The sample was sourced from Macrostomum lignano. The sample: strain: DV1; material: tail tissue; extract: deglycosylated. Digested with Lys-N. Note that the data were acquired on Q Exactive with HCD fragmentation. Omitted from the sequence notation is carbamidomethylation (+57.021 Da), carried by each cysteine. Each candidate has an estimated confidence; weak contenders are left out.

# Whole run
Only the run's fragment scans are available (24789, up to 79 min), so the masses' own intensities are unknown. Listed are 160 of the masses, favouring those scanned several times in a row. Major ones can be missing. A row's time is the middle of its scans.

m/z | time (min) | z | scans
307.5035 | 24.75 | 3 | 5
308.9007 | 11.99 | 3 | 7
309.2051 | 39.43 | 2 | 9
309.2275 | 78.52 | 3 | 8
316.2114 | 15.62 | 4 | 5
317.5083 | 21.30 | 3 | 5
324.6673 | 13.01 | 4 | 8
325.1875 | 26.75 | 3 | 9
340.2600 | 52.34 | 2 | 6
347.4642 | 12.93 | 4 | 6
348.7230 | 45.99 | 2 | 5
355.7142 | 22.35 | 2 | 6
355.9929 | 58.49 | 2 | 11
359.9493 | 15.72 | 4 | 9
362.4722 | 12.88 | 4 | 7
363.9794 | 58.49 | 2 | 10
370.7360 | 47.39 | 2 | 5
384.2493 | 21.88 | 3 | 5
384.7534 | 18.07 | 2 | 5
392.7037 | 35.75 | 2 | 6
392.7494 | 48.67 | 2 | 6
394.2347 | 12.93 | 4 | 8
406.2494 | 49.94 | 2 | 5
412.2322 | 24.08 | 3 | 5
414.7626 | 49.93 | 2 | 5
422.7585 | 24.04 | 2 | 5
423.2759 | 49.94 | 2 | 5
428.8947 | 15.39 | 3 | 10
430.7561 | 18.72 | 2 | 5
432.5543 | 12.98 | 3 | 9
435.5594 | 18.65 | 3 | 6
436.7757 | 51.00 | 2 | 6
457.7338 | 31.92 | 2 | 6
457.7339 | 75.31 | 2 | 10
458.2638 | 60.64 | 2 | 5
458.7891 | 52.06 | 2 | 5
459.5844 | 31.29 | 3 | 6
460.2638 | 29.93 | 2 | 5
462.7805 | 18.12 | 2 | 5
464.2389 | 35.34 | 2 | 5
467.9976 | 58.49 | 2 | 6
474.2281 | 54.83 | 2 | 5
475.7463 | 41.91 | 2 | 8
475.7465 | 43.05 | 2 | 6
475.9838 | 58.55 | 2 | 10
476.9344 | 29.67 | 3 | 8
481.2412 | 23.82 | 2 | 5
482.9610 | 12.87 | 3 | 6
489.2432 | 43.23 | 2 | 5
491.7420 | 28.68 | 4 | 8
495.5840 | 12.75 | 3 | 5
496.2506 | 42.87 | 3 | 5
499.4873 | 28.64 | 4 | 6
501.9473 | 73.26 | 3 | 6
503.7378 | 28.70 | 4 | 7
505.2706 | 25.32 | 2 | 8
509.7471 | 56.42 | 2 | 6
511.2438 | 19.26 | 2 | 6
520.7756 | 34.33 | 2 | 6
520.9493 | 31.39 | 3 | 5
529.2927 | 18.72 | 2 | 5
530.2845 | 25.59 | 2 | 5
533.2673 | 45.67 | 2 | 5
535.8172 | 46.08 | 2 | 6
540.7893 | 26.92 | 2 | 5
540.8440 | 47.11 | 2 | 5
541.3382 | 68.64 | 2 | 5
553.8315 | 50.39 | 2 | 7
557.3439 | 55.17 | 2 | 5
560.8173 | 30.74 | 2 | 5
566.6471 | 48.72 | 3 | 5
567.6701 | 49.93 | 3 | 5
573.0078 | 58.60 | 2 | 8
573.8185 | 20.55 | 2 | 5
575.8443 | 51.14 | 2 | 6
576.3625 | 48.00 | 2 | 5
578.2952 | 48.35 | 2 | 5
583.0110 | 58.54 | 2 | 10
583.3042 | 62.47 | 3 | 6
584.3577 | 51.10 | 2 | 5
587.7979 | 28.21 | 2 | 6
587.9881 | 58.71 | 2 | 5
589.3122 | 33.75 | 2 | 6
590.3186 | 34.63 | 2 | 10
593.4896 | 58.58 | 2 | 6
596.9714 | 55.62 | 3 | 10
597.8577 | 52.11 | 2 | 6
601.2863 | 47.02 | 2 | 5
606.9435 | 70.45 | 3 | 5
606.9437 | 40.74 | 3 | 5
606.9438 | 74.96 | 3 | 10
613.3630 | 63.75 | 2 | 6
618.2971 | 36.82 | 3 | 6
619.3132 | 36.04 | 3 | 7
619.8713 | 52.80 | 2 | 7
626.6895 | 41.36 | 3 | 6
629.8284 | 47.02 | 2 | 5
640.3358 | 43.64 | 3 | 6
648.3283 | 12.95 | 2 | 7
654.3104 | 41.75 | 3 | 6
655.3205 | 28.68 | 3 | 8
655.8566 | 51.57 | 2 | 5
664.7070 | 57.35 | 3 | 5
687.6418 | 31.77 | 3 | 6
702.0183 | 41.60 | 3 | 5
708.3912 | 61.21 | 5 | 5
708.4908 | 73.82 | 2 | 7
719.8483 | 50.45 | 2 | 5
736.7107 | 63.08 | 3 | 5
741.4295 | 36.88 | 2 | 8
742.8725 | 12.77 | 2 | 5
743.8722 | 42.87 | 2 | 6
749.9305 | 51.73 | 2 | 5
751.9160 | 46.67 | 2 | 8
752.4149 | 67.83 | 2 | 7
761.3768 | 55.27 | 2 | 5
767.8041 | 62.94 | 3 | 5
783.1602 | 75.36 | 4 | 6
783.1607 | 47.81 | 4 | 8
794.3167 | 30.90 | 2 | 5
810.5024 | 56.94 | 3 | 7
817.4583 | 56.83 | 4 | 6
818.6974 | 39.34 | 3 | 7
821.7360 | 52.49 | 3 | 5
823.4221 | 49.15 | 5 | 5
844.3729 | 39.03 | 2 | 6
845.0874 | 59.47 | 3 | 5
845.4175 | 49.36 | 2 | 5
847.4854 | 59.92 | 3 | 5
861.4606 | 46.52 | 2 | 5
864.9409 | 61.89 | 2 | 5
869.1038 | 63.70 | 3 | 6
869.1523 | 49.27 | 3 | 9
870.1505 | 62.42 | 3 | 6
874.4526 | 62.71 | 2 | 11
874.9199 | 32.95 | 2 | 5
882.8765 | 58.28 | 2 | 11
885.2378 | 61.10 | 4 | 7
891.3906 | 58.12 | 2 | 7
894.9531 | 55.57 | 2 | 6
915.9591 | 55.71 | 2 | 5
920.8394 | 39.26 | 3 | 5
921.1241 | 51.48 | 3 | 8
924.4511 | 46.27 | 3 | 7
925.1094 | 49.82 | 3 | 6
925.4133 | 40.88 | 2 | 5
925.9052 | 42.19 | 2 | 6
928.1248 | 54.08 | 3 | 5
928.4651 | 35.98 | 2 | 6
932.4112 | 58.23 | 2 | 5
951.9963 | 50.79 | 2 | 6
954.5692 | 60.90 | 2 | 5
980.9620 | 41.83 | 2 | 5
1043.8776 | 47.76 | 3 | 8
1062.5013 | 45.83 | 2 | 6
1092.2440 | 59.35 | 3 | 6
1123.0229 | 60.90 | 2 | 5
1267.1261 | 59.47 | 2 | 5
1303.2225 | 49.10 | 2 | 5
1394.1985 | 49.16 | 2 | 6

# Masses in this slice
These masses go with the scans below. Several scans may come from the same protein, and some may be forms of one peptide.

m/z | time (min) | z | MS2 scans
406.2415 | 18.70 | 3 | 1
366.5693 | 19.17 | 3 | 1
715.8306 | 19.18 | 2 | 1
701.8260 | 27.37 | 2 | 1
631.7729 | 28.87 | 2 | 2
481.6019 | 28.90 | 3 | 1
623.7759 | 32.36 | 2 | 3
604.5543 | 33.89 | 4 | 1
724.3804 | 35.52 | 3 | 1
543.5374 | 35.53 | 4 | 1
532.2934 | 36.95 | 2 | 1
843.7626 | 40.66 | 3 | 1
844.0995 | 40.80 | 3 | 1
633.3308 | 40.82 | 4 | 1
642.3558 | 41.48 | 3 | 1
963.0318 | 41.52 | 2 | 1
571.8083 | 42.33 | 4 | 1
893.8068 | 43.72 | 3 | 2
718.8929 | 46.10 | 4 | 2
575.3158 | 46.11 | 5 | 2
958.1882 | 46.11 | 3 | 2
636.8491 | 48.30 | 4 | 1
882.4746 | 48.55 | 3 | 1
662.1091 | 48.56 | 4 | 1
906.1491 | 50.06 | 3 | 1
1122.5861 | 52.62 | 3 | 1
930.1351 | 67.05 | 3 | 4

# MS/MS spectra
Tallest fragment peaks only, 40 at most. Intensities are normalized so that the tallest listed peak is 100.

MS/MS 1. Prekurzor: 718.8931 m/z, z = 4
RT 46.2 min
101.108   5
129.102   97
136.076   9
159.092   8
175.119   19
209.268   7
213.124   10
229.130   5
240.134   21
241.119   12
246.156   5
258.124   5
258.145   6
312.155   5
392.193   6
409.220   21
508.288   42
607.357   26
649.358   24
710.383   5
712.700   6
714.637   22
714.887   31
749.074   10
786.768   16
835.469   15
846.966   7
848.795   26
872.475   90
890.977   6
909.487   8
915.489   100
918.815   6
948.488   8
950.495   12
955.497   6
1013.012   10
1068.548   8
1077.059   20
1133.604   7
Ions assigned: [(101.108, "a1"), (136.076, "imm(Y)"), (159.092, "imm(W)"), (175.119, "y1"), (229.130, "y2-NH3"), (240.134, "b2-H2O"), (241.119, "b2-NH3"), (246.156, "y2"), (258.124, "internal-AW"), (258.145, "b2"), (312.155, "b3-NH3"), (392.193, "y3-NH3"), (409.220, "y3"), (508.288, "y4"), (607.357, "y5"), (649.358, "y17(3+)"), (714.637, "precursor-NH3(4+)"), (714.887, "precursor-NH3(4+) iso1"), (749.074, "y20(3+)"), (786.768, "y21(3+)"), (835.469, "y7"), (848.795, "y22(3+)"), (872.475, "y23(3+)"), (909.487, "b8-H2O"), (915.489, "y24(3+)"), (950.495, "y8"), (1068.548, "b19-NH3(2+)"), (1077.059, "b19(2+)"), (1133.604, "b20(2+)")]
Sequence: KEAWLAIDRQGRGQVTIDDLVVYAR
Confidence in the match: very strong, 99%

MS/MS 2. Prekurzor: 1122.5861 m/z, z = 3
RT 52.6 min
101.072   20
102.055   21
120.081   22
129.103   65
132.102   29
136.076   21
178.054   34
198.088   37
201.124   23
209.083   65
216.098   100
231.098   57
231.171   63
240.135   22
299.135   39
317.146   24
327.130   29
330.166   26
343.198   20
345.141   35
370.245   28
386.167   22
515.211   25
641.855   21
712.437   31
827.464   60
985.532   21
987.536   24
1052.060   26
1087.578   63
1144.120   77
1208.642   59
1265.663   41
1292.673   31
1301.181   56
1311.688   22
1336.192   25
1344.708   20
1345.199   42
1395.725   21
Ions assigned: [(101.072, "imm(Q)"), (102.055, "imm(E)"), (120.081, "imm(F)"), (132.102, "y1"), (198.088, "internal-TN-H2O"), (216.098, "internal-TN"), (231.098, "internal-TE"), (231.171, "y2"), (240.135, "b2-NH3"), (299.135, "internal-TNT-H2O"), (317.146, "internal-TNT"), (327.130, "internal-NTE-H2O"), (330.166, "internal-TEV"), (343.198, "internal-QLT"), (345.141, "internal-NTE"), (370.245, "b3"), (641.855, "b12-H2O(2+)"), (712.437, "b6"), (827.464, "b7"), (985.532, "b9"), (987.536, "b17(2+)"), (1052.060, "b18(2+)"), (1087.578, "b19(2+)"), (1144.120, "b20(2+)"), (1208.642, "b21(2+)"), (1265.663, "b22(2+)"), (1292.673, "b23-NH3(2+)"), (1301.181, "b23(2+)"), (1336.192, "b24-NH3(2+)"), (1344.708, "b24(2+)"), (1345.199, "b24(2+) iso1")]
Sequence: KQLTQIDGTLTTIEFQREALENASTNTEVL with an M+2 precursor
Confidence in the match: strong, 90%

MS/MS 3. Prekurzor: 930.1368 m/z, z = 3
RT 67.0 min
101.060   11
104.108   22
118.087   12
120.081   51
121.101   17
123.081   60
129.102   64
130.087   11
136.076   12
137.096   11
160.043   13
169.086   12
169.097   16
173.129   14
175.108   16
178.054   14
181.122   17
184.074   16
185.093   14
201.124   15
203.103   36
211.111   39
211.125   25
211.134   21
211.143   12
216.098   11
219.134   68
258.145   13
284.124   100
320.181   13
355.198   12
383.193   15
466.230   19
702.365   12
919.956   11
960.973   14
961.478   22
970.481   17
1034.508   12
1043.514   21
Ions assigned: nothing assigned
Sequence: no confident match

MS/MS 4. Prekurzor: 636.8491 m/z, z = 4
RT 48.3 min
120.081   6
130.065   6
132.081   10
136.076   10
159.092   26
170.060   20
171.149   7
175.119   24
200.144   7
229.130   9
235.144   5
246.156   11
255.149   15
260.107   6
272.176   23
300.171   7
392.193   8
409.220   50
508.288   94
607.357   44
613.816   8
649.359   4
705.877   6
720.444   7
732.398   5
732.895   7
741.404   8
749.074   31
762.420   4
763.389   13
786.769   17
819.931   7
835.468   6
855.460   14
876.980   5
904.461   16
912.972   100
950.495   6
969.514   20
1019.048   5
Against scan 1, this peptide measures about 328.18 Da lighter. Shared peaks include that scan's y3, y4, y5, y7, y8, y17(3+), y20(3+) and y21(3+). Shifted by that mass, divided by the ion's charge: scan 1's b19(2+) to 912.972 (b16(2+) here), b20(2+) to 969.514 (b17(2+) here).
Ions assigned: [(136.076, "imm(Y)"), (159.092, "imm(W)"), (175.119, "y1"), (229.130, "y2-NH3"), (246.156, "y2"), (272.176, "a2"), (300.171, "b2"), (392.193, "y3-NH3"), (409.220, "y3"), (508.288, "y4"), (607.357, "y5"), (649.359, "y17(3+)"), (720.444, "y6"), (732.398, "b13-H2O(2+)"), (732.895, "b13-NH3(2+)"), (741.404, "b13(2+)"), (749.074, "y20(3+)"), (786.769, "y21(3+)"), (835.468, "y7"), (855.460, "b15(2+)"), (904.461, "b16-NH3(2+)"), (912.972, "b16(2+)"), (950.495, "y8"), (969.514, "b17(2+)"), (1019.048, "b18(2+)")]
Sequence: WLAIDRQGRGQVTIDDLVVYAR
Confidence in the match: very strong, 99%

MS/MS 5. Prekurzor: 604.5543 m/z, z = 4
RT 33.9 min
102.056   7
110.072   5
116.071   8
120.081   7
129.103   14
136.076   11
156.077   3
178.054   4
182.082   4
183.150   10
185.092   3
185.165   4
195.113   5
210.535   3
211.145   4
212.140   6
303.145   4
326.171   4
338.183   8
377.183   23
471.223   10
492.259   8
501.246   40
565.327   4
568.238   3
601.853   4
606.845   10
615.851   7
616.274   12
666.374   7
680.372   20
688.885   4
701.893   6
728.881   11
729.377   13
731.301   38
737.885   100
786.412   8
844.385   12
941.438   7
Ions assigned: [(102.056, "imm(E)"), (136.076, "imm(Y)"), (182.082, "y1"), (183.150, "internal-PL-CO"), (211.145, "internal-PL"), (326.171, "internal-DPL"), (338.183, "y2"), (471.223, "y7(2+)"), (492.259, "b14(3+)"), (501.246, "y3"), (565.327, "b11(2+)"), (606.845, "b12-H2O(2+)"), (615.851, "b12(2+)"), (616.274, "y4"), (680.372, "b13(2+)"), (728.881, "b14-H2O(2+)"), (729.377, "b14-NH3(2+)"), (731.301, "y5"), (737.885, "b14(2+)"), (786.412, "b15(2+)"), (844.385, "y6"), (941.438, "y7")]
Sequence: KRSSSLGRLSGTEDPLDDYRY
Confidence in the match: very strong, 99%

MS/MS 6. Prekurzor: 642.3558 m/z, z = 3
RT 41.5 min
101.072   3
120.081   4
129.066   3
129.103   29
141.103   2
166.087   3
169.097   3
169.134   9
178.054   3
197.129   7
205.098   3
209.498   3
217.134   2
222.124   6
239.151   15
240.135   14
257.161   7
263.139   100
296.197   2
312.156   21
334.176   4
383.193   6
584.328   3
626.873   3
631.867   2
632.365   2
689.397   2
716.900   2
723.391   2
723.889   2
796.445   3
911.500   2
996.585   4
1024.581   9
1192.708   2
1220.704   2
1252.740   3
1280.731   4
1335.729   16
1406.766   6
Ions assigned: [(101.072, "imm(Q)"), (120.081, "imm(F)"), (166.087, "y1"), (169.097, "b3-NH3(2+)"), (169.134, "internal-PV-CO"), (197.129, "internal-PV"), (239.151, "b2-H2O"), (240.135, "b2-NH3"), (257.161, "b2"), (263.139, "y2"), (296.197, "internal-PVV"), (312.156, "internal-PVD"), (334.176, "y3"), (383.193, "internal-PVDA"), (584.328, "b11(2+)"), (631.867, "b12-H2O(2+)"), (632.365, "b12-H2O(2+) iso1"), (689.397, "b13(2+)"), (796.445, "b15(2+)"), (1252.740, "a12"), (1280.731, "b12")]
Sequence: KQPVVIRDSGSLPVDAPF
Confidence in the match: strong, 90%

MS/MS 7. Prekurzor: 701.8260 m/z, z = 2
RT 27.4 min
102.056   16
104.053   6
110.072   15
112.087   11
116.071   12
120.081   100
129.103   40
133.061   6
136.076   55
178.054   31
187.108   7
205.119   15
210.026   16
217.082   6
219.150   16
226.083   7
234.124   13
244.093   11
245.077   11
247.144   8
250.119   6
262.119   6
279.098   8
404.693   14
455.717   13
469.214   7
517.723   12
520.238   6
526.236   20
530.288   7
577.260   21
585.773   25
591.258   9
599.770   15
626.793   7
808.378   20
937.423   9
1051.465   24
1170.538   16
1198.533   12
Ions assigned: [(102.056, "imm(E)"), (104.053, "imm(M)"), (112.087, "imm(R-NH3)"), (120.081, "imm(F)"), (136.076, "imm(Y)"), (187.108, "y2-H2O"), (205.119, "y2"), (217.082, "internal-DE-CO"), (219.150, "internal-FV-CO"), (226.083, "internal-EN-H2O"), (234.124, "internal-NF-CO"), (244.093, "internal-EN"), (245.077, "internal-DE"), (247.144, "internal-FV"), (262.119, "internal-NF"), (279.098, "internal-YD"), (404.693, "b6(2+)"), (469.214, "b7(2+)"), (517.723, "b8-NH3(2+)"), (526.236, "b8(2+)"), (530.288, "b4"), (577.260, "y5-H2O"), (591.258, "b9-NH3(2+)"), (599.770, "b9(2+)"), (808.378, "b6"), (937.423, "b7"), (1051.465, "b8"), (1170.538, "a9"), (1198.533, "b9")]
Sequence: RKMNYDENFVS
Confidence in the match: very strong, 99%

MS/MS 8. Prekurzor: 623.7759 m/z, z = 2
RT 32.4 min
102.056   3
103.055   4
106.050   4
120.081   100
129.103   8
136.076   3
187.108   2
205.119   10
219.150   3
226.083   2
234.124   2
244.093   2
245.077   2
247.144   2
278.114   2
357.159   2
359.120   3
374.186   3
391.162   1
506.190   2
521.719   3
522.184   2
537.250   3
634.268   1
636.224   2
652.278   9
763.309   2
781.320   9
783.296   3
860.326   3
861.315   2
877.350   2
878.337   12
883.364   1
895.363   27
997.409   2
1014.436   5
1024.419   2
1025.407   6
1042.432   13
Compared with scan 7, the neutral mass is about 156.10 Da lighter. The peaks in common include that scan's y2. Moved by the same mass, divided by the ion's charge: that scan's b4 to 374.186 (b3 here), b6 to 652.278 (b5 here), b7 to 781.320 (b6 here), b7(2+) to 391.162 (b6(2+) here), b8 to 895.363 (b7 here).
Ions assigned: [(102.056, "imm(E)"), (106.050, "y1"), (120.081, "imm(F)"), (136.076, "imm(Y)"), (187.108, "y2-H2O"), (205.119, "y2"), (219.150, "internal-FV-CO"), (226.083, "internal-EN-H2O"), (244.093, "internal-EN"), (245.077, "internal-DE"), (247.144, "internal-FV"), (278.114, "internal-NY"), (357.159, "b3-NH3"), (359.120, "internal-DEN"), (374.186, "b3"), (391.162, "b6(2+)"), (506.190, "internal-DENF"), (521.719, "b8(2+)"), (522.184, "internal-NYDE"), (537.250, "b4"), (634.268, "b5-H2O"), (652.278, "b5"), (763.309, "b6-H2O"), (781.320, "b6"), (877.350, "b7-H2O"), (878.337, "b7-NH3"), (895.363, "b7"), (1014.436, "a8"), (1024.419, "b8-H2O"), (1025.407, "b8-NH3"), (1042.432, "b8")]
Sequence: KMNYDENFVS
Confidence in the match: very strong, 99%

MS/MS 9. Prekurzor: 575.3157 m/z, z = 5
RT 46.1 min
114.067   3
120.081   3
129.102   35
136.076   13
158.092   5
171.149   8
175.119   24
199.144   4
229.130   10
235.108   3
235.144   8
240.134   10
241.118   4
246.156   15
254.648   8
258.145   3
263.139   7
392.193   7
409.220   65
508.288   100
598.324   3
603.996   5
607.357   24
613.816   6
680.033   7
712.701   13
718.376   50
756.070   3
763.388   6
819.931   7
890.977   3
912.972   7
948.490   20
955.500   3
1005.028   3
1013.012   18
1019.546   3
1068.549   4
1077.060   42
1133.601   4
The same neutral mass as scan 1, in a different charge state and at about the same time. The peaks in common include that scan's b2, b19(2+), b20(2+), y1, y2, y3, y4 and y5.
Ions assigned: [(136.076, "imm(Y)"), (158.092, "y1-NH3"), (171.149, "internal-VV-CO"), (175.119, "y1"), (199.144, "internal-VV"), (229.130, "y2-NH3"), (235.108, "internal-YA"), (235.144, "internal-VY-CO"), (240.134, "b2-H2O"), (241.118, "b2-NH3"), (246.156, "y2"), (254.648, "y4(2+)"), (258.145, "b2"), (263.139, "internal-VY"), (392.193, "y3-NH3"), (409.220, "y3"), (508.288, "y4"), (603.996, "b16(3+)"), (607.357, "y5"), (680.033, "b18(3+)"), (718.376, "b19(3+)"), (756.070, "b20(3+)"), (1019.546, "b18(2+)"), (1068.549, "b19-NH3(2+)"), (1077.060, "b19(2+)"), (1133.601, "b20(2+)")]
Sequence: KEAWLAIDRQGRGQVTIDDLVVYAR
Confidence in the match: strong, 90%

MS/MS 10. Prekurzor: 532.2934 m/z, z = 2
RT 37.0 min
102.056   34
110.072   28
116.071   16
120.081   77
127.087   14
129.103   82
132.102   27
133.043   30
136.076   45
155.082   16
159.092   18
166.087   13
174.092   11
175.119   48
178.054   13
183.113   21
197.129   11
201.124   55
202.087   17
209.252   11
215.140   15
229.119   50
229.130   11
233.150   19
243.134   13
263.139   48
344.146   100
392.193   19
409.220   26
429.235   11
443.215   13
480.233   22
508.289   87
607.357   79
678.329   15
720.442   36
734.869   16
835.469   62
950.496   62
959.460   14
Compared with scan 4, this peptide measures about 1480.80 Da lighter. The peaks in common include scan 4's y1, y3, y4, y5, y6, y7 and y8.
Ions assigned: [(136.076, "imm(Y)"), (175.119, "y1"), (201.124, "a2"), (229.119, "b2"), (229.130, "y2-NH3"), (263.139, "internal-VY"), (344.146, "b3"), (392.193, "y3-NH3"), (409.220, "y3"), (443.215, "internal-DDLV"), (508.289, "y4"), (607.357, "y5"), (720.442, "y6"), (835.469, "y7"), (950.496, "y8")]
Sequence: IDDLVVYAR
Confidence in the match: very strong, 99%

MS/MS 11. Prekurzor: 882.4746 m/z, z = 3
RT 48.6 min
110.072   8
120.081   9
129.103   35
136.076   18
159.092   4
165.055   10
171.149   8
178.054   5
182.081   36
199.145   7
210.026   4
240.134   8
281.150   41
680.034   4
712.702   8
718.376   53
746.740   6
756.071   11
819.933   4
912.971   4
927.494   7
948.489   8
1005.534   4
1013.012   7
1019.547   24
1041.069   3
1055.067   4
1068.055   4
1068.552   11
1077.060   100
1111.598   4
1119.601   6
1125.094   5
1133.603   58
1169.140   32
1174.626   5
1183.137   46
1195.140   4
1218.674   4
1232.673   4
Relative to scan 9, this peptide measures about 227.14 Da lighter. Recurring here: that scan's b18(2+), b19(2+) and b20(2+). Moved by the same mass: that scan's y3 to 182.081 (y1 here), y4 to 281.150 (y2 here).
Ions assigned: [(136.076, "imm(Y)"), (159.092, "imm(W)"), (171.149, "internal-VV-CO"), (182.081, "y1"), (199.145, "internal-VV"), (240.134, "b2-H2O"), (281.150, "y2"), (927.494, "b8"), (1019.547, "b18(2+)"), (1068.055, "b19-H2O(2+)"), (1068.552, "b19-NH3(2+)"), (1077.060, "b19(2+)"), (1125.094, "b20-NH3(2+)"), (1133.603, "b20(2+)"), (1174.626, "b21-NH3(2+)"), (1183.137, "b21(2+)"), (1232.673, "b22(2+)")]
Sequence: KEAWLAIDRQGRGQVTIDDLVVY
Confidence in the match: strong, 90%

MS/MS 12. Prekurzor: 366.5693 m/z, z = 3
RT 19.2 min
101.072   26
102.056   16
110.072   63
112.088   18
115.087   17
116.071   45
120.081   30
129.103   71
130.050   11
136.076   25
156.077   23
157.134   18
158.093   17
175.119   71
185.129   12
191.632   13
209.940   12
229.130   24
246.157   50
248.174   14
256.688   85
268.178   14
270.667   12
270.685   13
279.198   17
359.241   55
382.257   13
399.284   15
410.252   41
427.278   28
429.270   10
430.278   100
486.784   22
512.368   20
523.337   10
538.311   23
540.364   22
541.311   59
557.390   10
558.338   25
Ions assigned: [(101.072, "imm(Q)"), (112.088, "imm(R-NH3)"), (157.134, "internal-AL-CO"), (158.093, "y1-NH3"), (175.119, "y1"), (185.129, "internal-AL"), (229.130, "y2-NH3"), (246.157, "y2"), (268.178, "b2-NH3"), (270.685, "b5(2+)"), (359.241, "y3"), (399.284, "a4"), (410.252, "b4-NH3"), (427.278, "b4"), (430.278, "y4"), (512.368, "a5"), (523.337, "b5-NH3"), (540.364, "b5"), (541.311, "y5-NH3"), (558.338, "y5")]
Sequence: KRAALQALAR
Confidence in the match: very strong, 99%

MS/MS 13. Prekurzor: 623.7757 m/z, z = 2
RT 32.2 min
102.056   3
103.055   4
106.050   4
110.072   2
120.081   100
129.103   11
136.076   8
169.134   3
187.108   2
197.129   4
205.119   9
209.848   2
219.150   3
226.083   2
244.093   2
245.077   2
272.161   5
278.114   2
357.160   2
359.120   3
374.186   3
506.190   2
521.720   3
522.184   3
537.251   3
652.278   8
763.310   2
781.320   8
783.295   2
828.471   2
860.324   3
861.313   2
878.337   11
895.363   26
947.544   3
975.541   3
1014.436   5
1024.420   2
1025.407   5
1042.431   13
The same precursor as scan 8 and at about the same time. The peaks in common include that scan's b4, b5, b6, b7, b8, b8(2+), y1 and y2.
Ions assigned: [(102.056, "imm(E)"), (106.050, "y1"), (120.081, "imm(F)"), (136.076, "imm(Y)"), (187.108, "y2-H2O"), (205.119, "y2"), (226.083, "internal-EN-H2O"), (244.093, "internal-EN"), (245.077, "internal-DE"), (278.114, "internal-NY"), (357.160, "b3-NH3"), (359.120, "internal-DEN"), (374.186, "b3"), (506.190, "internal-DENF"), (521.720, "b8(2+)"), (522.184, "internal-NYDE"), (537.251, "b4"), (652.278, "b5"), (763.310, "b6-H2O"), (781.320, "b6"), (878.337, "b7-NH3"), (895.363, "b7"), (1014.436, "a8"), (1024.420, "b8-H2O"), (1025.407, "b8-NH3"), (1042.431, "b8")]
Sequence: KMNYDENFVS
Confidence in the match: very strong, 99%

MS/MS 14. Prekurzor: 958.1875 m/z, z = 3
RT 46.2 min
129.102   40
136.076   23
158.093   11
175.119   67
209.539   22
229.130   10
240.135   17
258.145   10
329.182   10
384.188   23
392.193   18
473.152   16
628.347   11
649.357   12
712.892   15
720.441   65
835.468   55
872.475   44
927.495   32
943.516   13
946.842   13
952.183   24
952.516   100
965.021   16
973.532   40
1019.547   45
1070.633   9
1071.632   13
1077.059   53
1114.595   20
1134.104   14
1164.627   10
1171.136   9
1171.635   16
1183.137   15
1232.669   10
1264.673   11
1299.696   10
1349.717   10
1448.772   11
The same neutral mass as scan 9, at another charge and at about the same time. Recurring here: that scan's b2, b18(2+), b19(2+) and y1.
Ions assigned: [(136.076, "imm(Y)"), (158.093, "y1-NH3"), (175.119, "y1"), (229.130, "y2-NH3"), (240.135, "b2-H2O"), (258.145, "b2"), (329.182, "b3"), (392.193, "y3-NH3"), (628.347, "b5"), (712.892, "b12(2+)"), (720.441, "y6"), (835.468, "y7"), (872.475, "y23(3+)"), (927.495, "b8"), (952.183, "precursor-H2O(3+)"), (952.516, "precursor-NH3(3+)"), (965.021, "y17-NH3(2+)"), (973.532, "y17(2+)"), (1019.547, "b18(2+)"), (1077.059, "b19(2+)"), (1114.595, "y20-NH3(2+)"), (1164.627, "y10"), (1171.136, "y21-NH3(2+)"), (1171.635, "y21-NH3(2+) iso1"), (1183.137, "b21(2+)"), (1232.669, "b22(2+)"), (1299.696, "y23-NH3(2+)"), (1349.717, "b24(2+)"), (1448.772, "y13")]
Sequence: KEAWLAIDRQGRGQVTIDDLVVYAR
Confidence in the match: strong, 90%

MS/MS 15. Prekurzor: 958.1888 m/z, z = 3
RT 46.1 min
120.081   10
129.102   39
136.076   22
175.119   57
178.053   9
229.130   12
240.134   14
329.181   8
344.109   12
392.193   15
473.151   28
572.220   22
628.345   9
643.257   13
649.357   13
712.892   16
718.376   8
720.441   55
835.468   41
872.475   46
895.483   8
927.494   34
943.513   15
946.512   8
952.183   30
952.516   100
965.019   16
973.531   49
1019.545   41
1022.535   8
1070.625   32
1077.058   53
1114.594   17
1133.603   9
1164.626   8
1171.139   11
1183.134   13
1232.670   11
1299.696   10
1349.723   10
The same neutral mass as scan 1, in a different charge state and at about the same time. Shared peaks include that scan's b19(2+), b20(2+), y1, y7 and y23(3+).
Ions assigned: [(136.076, "imm(Y)"), (175.119, "y1"), (229.130, "y2-NH3"), (240.134, "b2-H2O"), (329.181, "b3"), (392.193, "y3-NH3"), (628.345, "b5"), (712.892, "b12(2+)"), (720.441, "y6"), (835.468, "y7"), (872.475, "y23(3+)"), (895.483, "y16(2+)"), (927.494, "b8"), (952.183, "precursor-H2O(3+)"), (952.516, "precursor-NH3(3+)"), (965.019, "y17-NH3(2+)"), (973.531, "y17(2+)"), (1019.545, "b18(2+)"), (1022.535, "y18-NH3(2+)"), (1077.058, "b19(2+)"), (1114.594, "y20-NH3(2+)"), (1133.603, "b20(2+)"), (1164.626, "y10"), (1171.139, "y21-NH3(2+)"), (1183.134, "b21(2+)"), (1232.670, "b22(2+)"), (1299.696, "y23-NH3(2+)"), (1349.723, "b24(2+)")]
Sequence: KEAWLAIDRQGRGQVTIDDLVVYAR
Confidence in the match: very strong, 99%

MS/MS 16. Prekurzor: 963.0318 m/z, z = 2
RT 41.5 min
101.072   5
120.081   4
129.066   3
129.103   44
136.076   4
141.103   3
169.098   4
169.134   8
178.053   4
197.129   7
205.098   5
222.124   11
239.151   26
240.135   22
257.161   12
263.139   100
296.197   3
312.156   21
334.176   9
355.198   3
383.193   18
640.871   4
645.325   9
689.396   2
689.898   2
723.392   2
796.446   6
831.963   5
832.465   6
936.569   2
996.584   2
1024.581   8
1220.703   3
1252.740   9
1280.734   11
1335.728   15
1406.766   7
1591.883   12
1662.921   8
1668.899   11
The same neutral mass as scan 6, at another charge and at about the same time. Recurring here: scan 6's b2, b12, b13(2+), b15(2+), y2 and y3.
Ions assigned: [(101.072, "imm(Q)"), (120.081, "imm(F)"), (141.103, "internal-AP-CO"), (169.098, "internal-AP"), (169.134, "internal-PV-CO"), (197.129, "internal-PV"), (239.151, "b2-H2O"), (240.135, "b2-NH3"), (257.161, "b2"), (263.139, "y2"), (296.197, "internal-PVV"), (312.156, "internal-PVD"), (334.176, "y3"), (355.198, "internal-GSLP"), (383.193, "internal-PVDA"), (640.871, "b12(2+)"), (645.325, "y6"), (689.396, "b13(2+)"), (689.898, "b13(2+) iso1"), (796.446, "b15(2+)"), (831.963, "b16(2+)"), (832.465, "b16(2+) iso1"), (936.569, "b8"), (1252.740, "a12"), (1280.734, "b12"), (1591.883, "b15"), (1662.921, "b16"), (1668.899, "y16")]
Sequence: KQPVVIRDSGSLPVDAPF
Confidence in the match: strong, 90%

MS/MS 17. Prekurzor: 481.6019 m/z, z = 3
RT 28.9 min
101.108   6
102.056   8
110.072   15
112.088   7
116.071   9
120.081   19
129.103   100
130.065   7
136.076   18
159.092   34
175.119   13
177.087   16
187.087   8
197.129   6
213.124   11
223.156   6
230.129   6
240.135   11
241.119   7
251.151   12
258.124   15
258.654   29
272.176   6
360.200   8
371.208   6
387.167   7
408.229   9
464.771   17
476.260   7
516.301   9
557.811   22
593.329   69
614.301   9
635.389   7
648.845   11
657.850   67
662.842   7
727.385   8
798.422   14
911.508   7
Ions assigned: [(101.108, "a1"), (102.056, "imm(E)"), (112.088, "imm(R-NH3)"), (159.092, "imm(W)"), (175.119, "y1"), (230.129, "internal-AW-CO"), (240.135, "b2-H2O"), (241.119, "b2-NH3"), (258.124, "internal-AW"), (258.654, "y4(2+)"), (360.200, "y3"), (371.208, "internal-AWL"), (387.167, "internal-EAW"), (408.229, "y7(2+)"), (464.771, "y8(2+)"), (516.301, "y4"), (557.811, "y9(2+)"), (593.329, "y10(2+)"), (614.301, "y5-NH3"), (648.845, "y11-H2O(2+)"), (657.850, "y11(2+)"), (727.385, "y6-NH3"), (798.422, "y7-NH3"), (911.508, "y8-NH3")]
Sequence: KEAWLAIDRQGR
Confidence in the match: very strong, 99%

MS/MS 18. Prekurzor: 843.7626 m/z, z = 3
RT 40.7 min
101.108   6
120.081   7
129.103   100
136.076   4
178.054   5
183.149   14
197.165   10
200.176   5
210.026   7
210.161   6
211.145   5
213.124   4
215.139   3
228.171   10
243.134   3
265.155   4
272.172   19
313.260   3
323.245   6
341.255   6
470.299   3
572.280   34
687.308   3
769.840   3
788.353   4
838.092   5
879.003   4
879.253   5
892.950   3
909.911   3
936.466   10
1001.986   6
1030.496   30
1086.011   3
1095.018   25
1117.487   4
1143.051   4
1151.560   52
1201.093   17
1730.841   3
Ions assigned: [(101.108, "a1"), (200.176, "a2"), (210.161, "b2-H2O"), (211.145, "b2-NH3"), (215.139, "internal-LE-CO"), (228.171, "b2"), (243.134, "internal-LE"), (272.172, "y2"), (313.260, "a3"), (323.245, "b3-H2O"), (341.255, "b3"), (470.299, "b4"), (572.280, "y5"), (687.308, "y6"), (788.353, "y7"), (838.092, "precursor-NH3(3+)"), (892.950, "y16(2+)"), (936.466, "y17(2+)"), (1001.986, "y18(2+)"), (1030.496, "y19(2+)"), (1086.011, "y20-H2O(2+)"), (1095.018, "y20(2+)"), (1117.487, "y10"), (1143.051, "y21-NH3(2+)"), (1151.560, "y21(2+)"), (1201.093, "y22(2+)")]
Sequence: KVLEGMSVVRAIENSQTDGQDRP
Confidence in the match: very strong, 99%

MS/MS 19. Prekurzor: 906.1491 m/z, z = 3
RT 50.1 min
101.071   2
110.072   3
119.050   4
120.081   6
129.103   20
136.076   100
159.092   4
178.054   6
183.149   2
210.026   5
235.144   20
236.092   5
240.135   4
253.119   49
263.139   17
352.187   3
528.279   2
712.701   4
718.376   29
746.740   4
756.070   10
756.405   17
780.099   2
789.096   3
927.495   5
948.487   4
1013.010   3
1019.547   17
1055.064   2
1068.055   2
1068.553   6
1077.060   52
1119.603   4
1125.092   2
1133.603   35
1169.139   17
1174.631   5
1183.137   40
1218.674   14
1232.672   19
Relative to scan 11, this peptide measures about 71.02 Da heavier. Recurring here: that scan's b8, b18(2+), b19(2+), b20(2+), b21(2+) and b22(2+).
Ions assigned: [(101.071, "imm(Q)"), (136.076, "imm(Y)"), (159.092, "imm(W)"), (235.144, "internal-VY-CO"), (240.135, "b2-H2O"), (253.119, "y2"), (263.139, "internal-VY"), (352.187, "y3"), (927.495, "b8"), (1019.547, "b18(2+)"), (1068.055, "b19-H2O(2+)"), (1068.553, "b19-NH3(2+)"), (1077.060, "b19(2+)"), (1125.092, "b20-NH3(2+)"), (1133.603, "b20(2+)"), (1174.631, "b21-NH3(2+)"), (1183.137, "b21(2+)"), (1232.672, "b22(2+)")]
Sequence: KEAWLAIDRQGRGQVTIDDLVVYA
Confidence in the match: strong, 90%

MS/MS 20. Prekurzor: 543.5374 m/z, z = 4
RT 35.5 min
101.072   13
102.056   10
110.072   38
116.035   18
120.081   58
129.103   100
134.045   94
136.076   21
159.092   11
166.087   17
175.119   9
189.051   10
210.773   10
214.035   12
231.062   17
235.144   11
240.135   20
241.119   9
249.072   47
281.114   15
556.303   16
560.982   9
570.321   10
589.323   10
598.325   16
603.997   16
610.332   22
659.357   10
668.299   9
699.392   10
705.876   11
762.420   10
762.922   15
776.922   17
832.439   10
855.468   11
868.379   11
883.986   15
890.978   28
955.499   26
Ions assigned: [(101.072, "imm(Q)"), (102.056, "imm(E)"), (116.035, "y1-H2O"), (134.045, "y1"), (159.092, "imm(W)"), (231.062, "y2-H2O"), (240.135, "b2-H2O"), (241.119, "b2-NH3"), (249.072, "y2"), (603.997, "b16(3+)"), (610.332, "b5-H2O")]
Sequence: KEAWLAIDRQGRGQVTIDD
Confidence in the match: strong, 90%

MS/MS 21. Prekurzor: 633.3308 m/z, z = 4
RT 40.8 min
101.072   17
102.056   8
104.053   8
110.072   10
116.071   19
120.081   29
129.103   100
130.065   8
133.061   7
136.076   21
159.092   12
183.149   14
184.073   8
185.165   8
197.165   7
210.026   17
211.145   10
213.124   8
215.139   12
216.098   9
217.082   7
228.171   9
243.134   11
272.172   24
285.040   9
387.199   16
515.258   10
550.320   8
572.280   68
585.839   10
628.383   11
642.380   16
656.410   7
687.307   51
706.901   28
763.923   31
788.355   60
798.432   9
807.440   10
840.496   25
Ions assigned: [(101.072, "imm(Q)"), (102.056, "imm(E)"), (104.053, "imm(M)"), (116.071, "y1"), (211.145, "b2-NH3"), (215.139, "internal-LE-CO"), (216.098, "internal-SQ"), (217.082, "internal-TD"), (228.171, "b2"), (243.134, "internal-LE"), (272.172, "y2"), (387.199, "y3"), (515.258, "y4"), (550.320, "b10(2+)"), (572.280, "y5"), (585.839, "b11(2+)"), (642.380, "b12(2+)"), (687.307, "y6"), (706.901, "b13(2+)"), (763.923, "b14(2+)"), (788.355, "y7"), (798.432, "b15-H2O(2+)"), (807.440, "b15(2+)")]
Sequence: KVLEGMSVVRAIENSQTDGQDRP with an M+1 precursor
Confidence in the match: strong, 90%

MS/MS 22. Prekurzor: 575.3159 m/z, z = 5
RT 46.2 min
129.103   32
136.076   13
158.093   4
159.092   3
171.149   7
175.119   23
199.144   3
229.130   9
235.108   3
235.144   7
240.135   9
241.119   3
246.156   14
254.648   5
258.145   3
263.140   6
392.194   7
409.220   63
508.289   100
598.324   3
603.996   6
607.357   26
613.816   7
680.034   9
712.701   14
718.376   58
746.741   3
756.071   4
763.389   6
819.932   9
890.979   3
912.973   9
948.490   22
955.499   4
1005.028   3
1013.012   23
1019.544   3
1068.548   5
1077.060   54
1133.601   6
Same neutral mass as scan 1, at another charge and at about the same time. The peaks in common include that scan's b2, b19(2+), b20(2+), y1, y2, y3, y4 and y5.
Ions assigned: [(136.076, "imm(Y)"), (158.093, "y1-NH3"), (159.092, "imm(W)"), (171.149, "internal-VV-CO"), (175.119, "y1"), (199.144, "internal-VV"), (229.130, "y2-NH3"), (235.108, "internal-YA"), (235.144, "internal-VY-CO"), (240.135, "b2-H2O"), (241.119, "b2-NH3"), (246.156, "y2"), (254.648, "y4(2+)"), (258.145, "b2"), (263.140, "internal-VY"), (392.194, "y3-NH3"), (409.220, "y3"), (508.289, "y4"), (603.996, "b16(3+)"), (607.357, "y5"), (680.034, "b18(3+)"), (718.376, "b19(3+)"), (756.071, "b20(3+)"), (1019.544, "b18(2+)"), (1068.548, "b19-NH3(2+)"), (1077.060, "b19(2+)"), (1133.601, "b20(2+)")]
Sequence: KEAWLAIDRQGRGQVTIDDLVVYAR
Confidence in the match: strong, 90%

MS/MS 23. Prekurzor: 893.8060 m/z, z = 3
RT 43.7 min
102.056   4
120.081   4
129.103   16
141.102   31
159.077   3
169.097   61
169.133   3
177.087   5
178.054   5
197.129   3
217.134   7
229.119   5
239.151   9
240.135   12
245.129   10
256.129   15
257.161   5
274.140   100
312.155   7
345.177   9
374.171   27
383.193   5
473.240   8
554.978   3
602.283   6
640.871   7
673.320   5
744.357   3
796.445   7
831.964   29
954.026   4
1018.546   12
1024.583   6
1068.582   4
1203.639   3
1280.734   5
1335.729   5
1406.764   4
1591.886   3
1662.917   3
Compared with scan 16, this peptide measures about 754.35 Da heavier. Recurring here: scan 16's b2, b12, b12(2+), b15, b15(2+), b16 and b16(2+).
Ions assigned: [(102.056, "imm(E)"), (120.081, "imm(F)"), (159.077, "y2-H2O"), (169.097, "b3-NH3(2+)"), (169.133, "internal-PV-CO"), (177.087, "y2"), (197.129, "internal-PV"), (217.134, "internal-PF-CO"), (229.119, "internal-EV"), (239.151, "b2-H2O"), (240.135, "b2-NH3"), (245.129, "internal-PF"), (256.129, "y3-H2O"), (257.161, "b2"), (274.140, "y3"), (312.155, "internal-PVD"), (345.177, "y4"), (374.171, "internal-PFE"), (383.193, "internal-PVDA"), (473.240, "internal-PFEV"), (602.283, "internal-PFEVE"), (640.871, "b12(2+)"), (673.320, "internal-PFEVEA"), (796.445, "b15(2+)"), (831.964, "b16(2+)"), (954.026, "b18(2+)"), (1018.546, "b19(2+)"), (1203.639, "b23(2+)"), (1280.734, "b12"), (1591.886, "b15"), (1662.917, "b16")]
Sequence: KQPVVIRDSGSLPVDAPFEVEAAPAS
Confidence in the match: strong, 90%

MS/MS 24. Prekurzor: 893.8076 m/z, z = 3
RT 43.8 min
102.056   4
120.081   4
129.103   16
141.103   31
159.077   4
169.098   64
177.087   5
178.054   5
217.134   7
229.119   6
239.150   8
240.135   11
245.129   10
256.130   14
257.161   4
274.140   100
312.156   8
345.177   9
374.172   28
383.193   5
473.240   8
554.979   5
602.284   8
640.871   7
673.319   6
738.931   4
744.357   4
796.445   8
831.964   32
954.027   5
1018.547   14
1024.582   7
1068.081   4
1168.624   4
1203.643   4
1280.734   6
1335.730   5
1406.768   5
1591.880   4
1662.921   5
Same precursor as scan 23 and at about the same time. Recurring here: scan 23's b16, b16(2+), b18(2+), b19(2+), b23(2+), y2, y3 and y4.
Ions assigned: [(102.056, "imm(E)"), (120.081, "imm(F)"), (159.077, "y2-H2O"), (169.098, "b3-NH3(2+)"), (177.087, "y2"), (217.134, "internal-PF-CO"), (229.119, "internal-EV"), (239.150, "b2-H2O"), (240.135, "b2-NH3"), (245.129, "internal-PF"), (256.130, "y3-H2O"), (257.161, "b2"), (274.140, "y3"), (312.156, "internal-PVD"), (345.177, "y4"), (374.172, "internal-PFE"), (383.193, "internal-PVDA"), (473.240, "internal-PFEV"), (602.284, "internal-PFEVE"), (640.871, "b12(2+)"), (673.319, "internal-PFEVEA"), (738.931, "b14(2+)"), (796.445, "b15(2+)"), (831.964, "b16(2+)"), (954.027, "b18(2+)"), (1018.547, "b19(2+)"), (1068.081, "b20(2+)"), (1203.643, "b23(2+)"), (1280.734, "b12"), (1591.880, "b15"), (1662.921, "b16")]
Sequence: KQPVVIRDSGSLPVDAPFEVEAAPAS
Confidence in the match: strong, 90%

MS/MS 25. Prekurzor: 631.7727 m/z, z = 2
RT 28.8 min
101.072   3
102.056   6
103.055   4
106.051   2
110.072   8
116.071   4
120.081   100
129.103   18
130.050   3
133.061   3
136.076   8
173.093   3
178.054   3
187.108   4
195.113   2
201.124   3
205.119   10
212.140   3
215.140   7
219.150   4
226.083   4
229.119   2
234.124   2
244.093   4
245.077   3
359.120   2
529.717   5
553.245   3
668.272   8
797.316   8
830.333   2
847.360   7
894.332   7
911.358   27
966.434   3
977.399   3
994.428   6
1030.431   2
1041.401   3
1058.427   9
Against scan 8, this peptide measures about 15.99 Da heavier. Shared peaks include that scan's y1 and y2. Shifted by that mass: that scan's b4 to 553.245, b5 to 668.272, b6 to 797.316, b7 to 911.358, b8 to 1058.427.
Ions assigned: [(102.056, "imm(E)"), (106.051, "y1"), (120.081, "imm(F)"), (136.076, "imm(Y)"), (187.108, "y2-H2O"), (205.119, "y2"), (212.140, "b2-CH4SO"), (226.083, "internal-EN-H2O"), (244.093, "internal-EN"), (245.077, "internal-DE"), (359.120, "internal-DEN"), (529.717, "b8(2+)"), (553.245, "b4"), (668.272, "b5"), (797.316, "b6"), (847.360, "b7-CH4SO"), (894.332, "b7-NH3"), (911.358, "b7"), (994.428, "b8-CH4SO"), (1030.431, "a8"), (1041.401, "b8-NH3"), (1058.427, "b8")]
Sequence: KM[+15.9949]NYDENFVS
Confidence in the match: very strong, 99%

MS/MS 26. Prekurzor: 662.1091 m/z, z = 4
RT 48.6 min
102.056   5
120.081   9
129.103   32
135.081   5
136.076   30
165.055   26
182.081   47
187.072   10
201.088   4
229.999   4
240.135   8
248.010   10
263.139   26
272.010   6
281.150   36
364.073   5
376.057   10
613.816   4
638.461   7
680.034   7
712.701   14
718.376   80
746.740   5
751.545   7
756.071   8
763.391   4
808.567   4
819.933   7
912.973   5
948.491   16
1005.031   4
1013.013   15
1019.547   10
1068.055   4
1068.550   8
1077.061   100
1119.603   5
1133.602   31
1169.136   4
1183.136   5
Same neutral mass as scan 11, in a different charge state and at about the same time. The peaks in common include that scan's b18(2+), b19(2+), b20(2+), b21(2+), y1 and y2.
Ions assigned: [(102.056, "imm(E)"), (136.076, "imm(Y)"), (182.081, "y1"), (201.088, "internal-EA"), (240.135, "b2-H2O"), (263.139, "y2-H2O"), (281.150, "y2"), (680.034, "b18(3+)"), (718.376, "b19(3+)"), (756.071, "b20(3+)"), (1019.547, "b18(2+)"), (1068.055, "b19-H2O(2+)"), (1068.550, "b19-NH3(2+)"), (1077.061, "b19(2+)"), (1133.602, "b20(2+)"), (1183.136, "b21(2+)")]
Sequence: KEAWLAIDRQGRGQVTIDDLVVY
Confidence in the match: weak, 60%

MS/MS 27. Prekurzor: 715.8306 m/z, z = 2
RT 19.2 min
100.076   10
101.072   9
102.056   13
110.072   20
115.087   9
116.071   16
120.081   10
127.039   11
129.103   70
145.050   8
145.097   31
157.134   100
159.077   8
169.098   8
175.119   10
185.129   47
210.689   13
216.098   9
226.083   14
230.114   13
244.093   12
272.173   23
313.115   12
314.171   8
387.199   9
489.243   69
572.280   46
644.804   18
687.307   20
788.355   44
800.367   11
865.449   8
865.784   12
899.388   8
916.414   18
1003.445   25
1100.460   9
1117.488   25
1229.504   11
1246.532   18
Against scan 18, the neutral mass is about 1098.62 Da lighter. Shared peaks include scan 18's y2, y5, y6, y7 and y10.
Ions assigned: [(101.072, "imm(Q)"), (102.056, "imm(E)"), (116.071, "y1"), (157.134, "a2"), (185.129, "b2"), (216.098, "internal-SQ"), (226.083, "internal-EN-H2O"), (230.114, "internal-QT"), (244.093, "internal-EN"), (272.173, "y2"), (314.171, "b3"), (387.199, "y3"), (572.280, "y5"), (687.307, "y6"), (788.355, "y7"), (1003.445, "y9"), (1100.460, "y10-NH3"), (1117.488, "y10"), (1229.504, "y11-NH3"), (1246.532, "y11")]
Sequence: AIENSQTDGQDRP
Confidence in the match: very strong, 99%

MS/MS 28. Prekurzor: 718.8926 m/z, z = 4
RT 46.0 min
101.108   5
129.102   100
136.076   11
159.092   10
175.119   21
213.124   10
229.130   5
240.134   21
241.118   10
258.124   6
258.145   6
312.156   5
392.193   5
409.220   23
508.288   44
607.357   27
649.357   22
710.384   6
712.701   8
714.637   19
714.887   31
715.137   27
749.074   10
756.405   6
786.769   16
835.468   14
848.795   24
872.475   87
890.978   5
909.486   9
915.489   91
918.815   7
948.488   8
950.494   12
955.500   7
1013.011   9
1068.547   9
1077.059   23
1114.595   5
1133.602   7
Same neutral mass as scan 14, at another charge and at about the same time. The peaks in common include scan 14's b2, b19(2+), y1, y7 and y23(3+).
Ions assigned: [(101.108, "a1"), (136.076, "imm(Y)"), (159.092, "imm(W)"), (175.119, "y1"), (229.130, "y2-NH3"), (240.134, "b2-H2O"), (241.118, "b2-NH3"), (258.124, "internal-AW"), (258.145, "b2"), (312.156, "b3-NH3"), (392.193, "y3-NH3"), (409.220, "y3"), (508.288, "y4"), (607.357, "y5"), (649.357, "y17(3+)"), (714.637, "precursor-NH3(4+)"), (714.887, "precursor-NH3(4+) iso1"), (715.137, "precursor-NH3(4+) iso2"), (749.074, "y20(3+)"), (786.769, "y21(3+)"), (835.468, "y7"), (848.795, "y22(3+)"), (872.475, "y23(3+)"), (909.486, "b8-H2O"), (915.489, "y24(3+)"), (950.494, "y8"), (1068.547, "b19-NH3(2+)"), (1077.059, "b19(2+)"), (1114.595, "y20-NH3(2+)"), (1133.602, "b20(2+)")]
Sequence: KEAWLAIDRQGRGQVTIDDLVVYAR
Confidence in the match: very strong, 99%

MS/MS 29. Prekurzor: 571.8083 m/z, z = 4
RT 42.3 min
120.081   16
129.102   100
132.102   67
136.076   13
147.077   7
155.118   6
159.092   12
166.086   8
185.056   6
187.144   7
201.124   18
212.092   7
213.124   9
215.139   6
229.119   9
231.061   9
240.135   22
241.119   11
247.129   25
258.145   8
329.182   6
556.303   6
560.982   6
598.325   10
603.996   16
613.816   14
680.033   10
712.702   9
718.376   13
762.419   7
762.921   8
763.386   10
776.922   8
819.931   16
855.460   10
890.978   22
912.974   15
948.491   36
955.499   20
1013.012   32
Relative to scan 14, this peptide measures about 588.34 Da lighter. Shared peaks include scan 14's b2 and b3. Moved by the same mass: scan 14's y6 to 132.102 (y1 here), y7 to 247.129 (y2 here).
Ions assigned: [(132.102, "y1"), (159.092, "imm(W)"), (229.119, "y2-H2O"), (240.135, "b2-H2O"), (241.119, "b2-NH3"), (247.129, "y2"), (258.145, "b2"), (329.182, "b3"), (603.996, "b16(3+)"), (680.033, "b18(3+)"), (718.376, "b19(3+)"), (819.931, "y15-H2O(2+)")]
Sequence: KEAWLAIDRQGRGQVTIDDL
Confidence in the match: strong, 90%

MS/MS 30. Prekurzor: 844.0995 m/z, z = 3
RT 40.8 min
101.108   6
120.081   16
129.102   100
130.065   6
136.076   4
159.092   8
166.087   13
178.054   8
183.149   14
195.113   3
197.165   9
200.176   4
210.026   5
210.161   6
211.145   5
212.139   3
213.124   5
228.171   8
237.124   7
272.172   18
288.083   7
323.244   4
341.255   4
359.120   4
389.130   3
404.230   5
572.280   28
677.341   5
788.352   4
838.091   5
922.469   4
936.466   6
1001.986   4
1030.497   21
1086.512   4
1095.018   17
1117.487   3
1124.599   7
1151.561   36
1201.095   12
Ions assigned: [(101.108, "a1"), (200.176, "a2"), (210.161, "b2-H2O"), (211.145, "b2-NH3"), (228.171, "b2"), (272.172, "y2"), (323.244, "b3-H2O"), (341.255, "b3"), (572.280, "y5"), (788.352, "y7"), (838.091, "precursor-NH3(3+)"), (936.466, "y17(2+)"), (1001.986, "y18(2+)"), (1030.497, "y19(2+)"), (1086.512, "y20-NH3(2+)"), (1095.018, "y20(2+)"), (1117.487, "y10"), (1151.561, "y21(2+)"), (1201.095, "y22(2+)")]
Sequence: KVLEGMSVVRAIENSQTDGQDRP with an M+1 precursor
Confidence in the match: strong, 90%

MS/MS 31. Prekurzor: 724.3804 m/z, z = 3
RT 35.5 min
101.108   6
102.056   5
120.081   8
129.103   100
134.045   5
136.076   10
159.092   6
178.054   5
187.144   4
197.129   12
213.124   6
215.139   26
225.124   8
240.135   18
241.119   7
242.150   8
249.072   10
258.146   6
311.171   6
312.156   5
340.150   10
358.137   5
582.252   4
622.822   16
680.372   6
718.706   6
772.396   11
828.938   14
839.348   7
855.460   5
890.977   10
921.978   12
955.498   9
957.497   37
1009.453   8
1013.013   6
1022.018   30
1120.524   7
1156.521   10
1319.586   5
Relative to scan 14, the neutral mass is about 701.42 Da lighter. The peaks in common include that scan's b2. Shifted by that mass, divided by the ion's charge: scan 14's y7 to 134.045 (y1 here), y17(2+) to 622.822 (y11(2+) here).
Ions assigned: [(101.108, "a1"), (102.056, "imm(E)"), (134.045, "y1"), (159.092, "imm(W)"), (187.144, "internal-TI-CO"), (197.129, "internal-TI-H2O"), (215.139, "internal-TI"), (240.135, "b2-H2O"), (241.119, "b2-NH3"), (249.072, "y2"), (258.146, "b2"), (311.171, "b3-H2O"), (312.156, "b3-NH3"), (622.822, "y11(2+)"), (718.706, "precursor-NH3(3+)"), (772.396, "y14(2+)"), (828.938, "y15(2+)"), (921.978, "y16(2+)"), (957.497, "y17(2+)"), (1013.013, "y18-H2O(2+)"), (1022.018, "y18(2+)")]
Sequence: KEAWLAIDRQGRGQVTIDD
Confidence in the match: strong, 90%

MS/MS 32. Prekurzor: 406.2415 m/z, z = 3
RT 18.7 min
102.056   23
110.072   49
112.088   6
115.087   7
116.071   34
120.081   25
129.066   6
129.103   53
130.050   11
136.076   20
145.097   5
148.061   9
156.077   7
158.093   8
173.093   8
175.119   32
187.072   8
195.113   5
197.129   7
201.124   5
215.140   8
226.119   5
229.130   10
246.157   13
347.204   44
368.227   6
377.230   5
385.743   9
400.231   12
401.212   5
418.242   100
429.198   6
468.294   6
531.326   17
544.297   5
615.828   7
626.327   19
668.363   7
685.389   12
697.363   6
Ions assigned: [(102.056, "imm(E)"), (112.088, "imm(R-NH3)"), (129.103, "b2(2+)"), (145.097, "internal-AT-CO"), (158.093, "y1-NH3"), (173.093, "internal-AT"), (175.119, "y1"), (187.072, "internal-GE"), (229.130, "y2-NH3"), (246.157, "y2"), (347.204, "y3"), (400.231, "precursor-NH3(3+)"), (401.212, "y4-NH3"), (418.242, "y4"), (429.198, "internal-IGEE"), (531.326, "y5"), (668.363, "b6-NH3"), (685.389, "b6")]
Sequence: KKIGEEIATAR with an M+1 precursor
Confidence in the match: very strong, 99%

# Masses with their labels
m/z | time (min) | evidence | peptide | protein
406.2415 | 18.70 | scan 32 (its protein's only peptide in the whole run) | KKIGEEIATAR with an M+1 precursor | a variant or close relative of Uncharacterized protein (A0A267GMF7) (rests on one peptide)
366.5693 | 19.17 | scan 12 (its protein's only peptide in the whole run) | KRAALQALAR | Uncharacterized protein (A0A267GMF7) (rests on one peptide)
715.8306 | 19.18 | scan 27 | AIENSQTDGQDRP | Peptidyl-prolyl cis-trans isomerase (A0A1I8HYP9)
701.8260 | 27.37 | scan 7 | RKMNYDENFVS | EF-hand domain-containing protein (A0A1I8GCD0)
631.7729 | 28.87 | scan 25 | KM[+15.9949]NYDENFVS | EF-hand domain-containing protein (A0A1I8GCD0)
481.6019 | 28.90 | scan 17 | KEAWLAIDRQGR | EF-hand domain-containing protein (A0A1I8GCD0)
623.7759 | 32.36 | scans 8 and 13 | KMNYDENFVS | EF-hand domain-containing protein (A0A1I8GCD0)
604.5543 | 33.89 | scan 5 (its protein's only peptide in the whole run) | KRSSSLGRLSGTEDPLDDYRY | Uncharacterized protein (A0A267GSD9) (rests on one peptide)
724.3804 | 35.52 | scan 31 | KEAWLAIDRQGRGQVTIDD | EF-hand domain-containing protein (A0A1I8GCD0)
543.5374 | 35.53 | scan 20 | KEAWLAIDRQGRGQVTIDD | EF-hand domain-containing protein (A0A1I8GCD0)
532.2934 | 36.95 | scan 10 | IDDLVVYAR | EF-hand domain-containing protein (A0A1I8GCD0)
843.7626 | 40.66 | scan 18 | KVLEGMSVVRAIENSQTDGQDRP | Peptidyl-prolyl cis-trans isomerase (A0A1I8HYP9)
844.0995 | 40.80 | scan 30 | KVLEGMSVVRAIENSQTDGQDRP with an M+1 precursor | Peptidyl-prolyl cis-trans isomerase (A0A1I8HYP9)
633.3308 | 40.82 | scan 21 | KVLEGMSVVRAIENSQTDGQDRP with an M+1 precursor | Peptidyl-prolyl cis-trans isomerase (A0A1I8HYP9)
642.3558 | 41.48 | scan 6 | KQPVVIRDSGSLPVDAPF | Peptidyl-prolyl cis-trans isomerase (A0A1I8HYP9)
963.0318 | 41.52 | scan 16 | KQPVVIRDSGSLPVDAPF | Peptidyl-prolyl cis-trans isomerase (A0A1I8HYP9)
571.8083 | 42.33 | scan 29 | KEAWLAIDRQGRGQVTIDDL | EF-hand domain-containing protein (A0A1I8GCD0)
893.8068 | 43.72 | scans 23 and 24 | KQPVVIRDSGSLPVDAPFEVEAAPAS | Peptidyl-prolyl cis-trans isomerase (A0A1I8HYP9)
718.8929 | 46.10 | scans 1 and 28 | KEAWLAIDRQGRGQVTIDDLVVYAR | EF-hand domain-containing protein (A0A1I8GCD0)
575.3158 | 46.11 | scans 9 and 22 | KEAWLAIDRQGRGQVTIDDLVVYAR | EF-hand domain-containing protein (A0A1I8GCD0)
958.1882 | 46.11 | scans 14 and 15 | KEAWLAIDRQGRGQVTIDDLVVYAR | EF-hand domain-containing protein (A0A1I8GCD0)
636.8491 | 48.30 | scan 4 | WLAIDRQGRGQVTIDDLVVYAR | EF-hand domain-containing protein (A0A1I8GCD0)
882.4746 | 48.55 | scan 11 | KEAWLAIDRQGRGQVTIDDLVVY | EF-hand domain-containing protein (A0A1I8GCD0)
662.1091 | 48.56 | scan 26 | KEAWLAIDRQGRGQVTIDDLVVY (uncertain) | EF-hand domain-containing protein (A0A1I8GCD0), if the peptide is right
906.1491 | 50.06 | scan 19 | KEAWLAIDRQGRGQVTIDDLVVYA | EF-hand domain-containing protein (A0A1I8GCD0)
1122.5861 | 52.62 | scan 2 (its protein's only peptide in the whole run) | KQLTQIDGTLTTIEFQREALENASTNTEVL with an M+2 precursor | Uncharacterized protein (A0A267GMF7) (rests on one peptide)
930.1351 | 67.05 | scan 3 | no label | -

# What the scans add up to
- Scans 1, 4, 7, 8, 9, 10, 11, 13, 14, 15, 17, 19, 20, 22, 25, 28, 29 and 31: 10 peptides of EF-hand domain-containing protein (A0A1I8GCD0). These scans cover residues 5-39 of its 171 residues. Scan 26 may belong here too.
- Scans 2, 12 and 32: 3 peptides of Uncharacterized protein (BOX15_Mlig022712g1, A0A267GMF7) or of its close relatives.
- Scans 6, 16, 18, 21, 23, 24, 27 and 30: 4 peptides of Peptidyl-prolyl cis-trans isomerase (A0A1I8HYP9). These scans cover residues 157-205 of its 205 residues.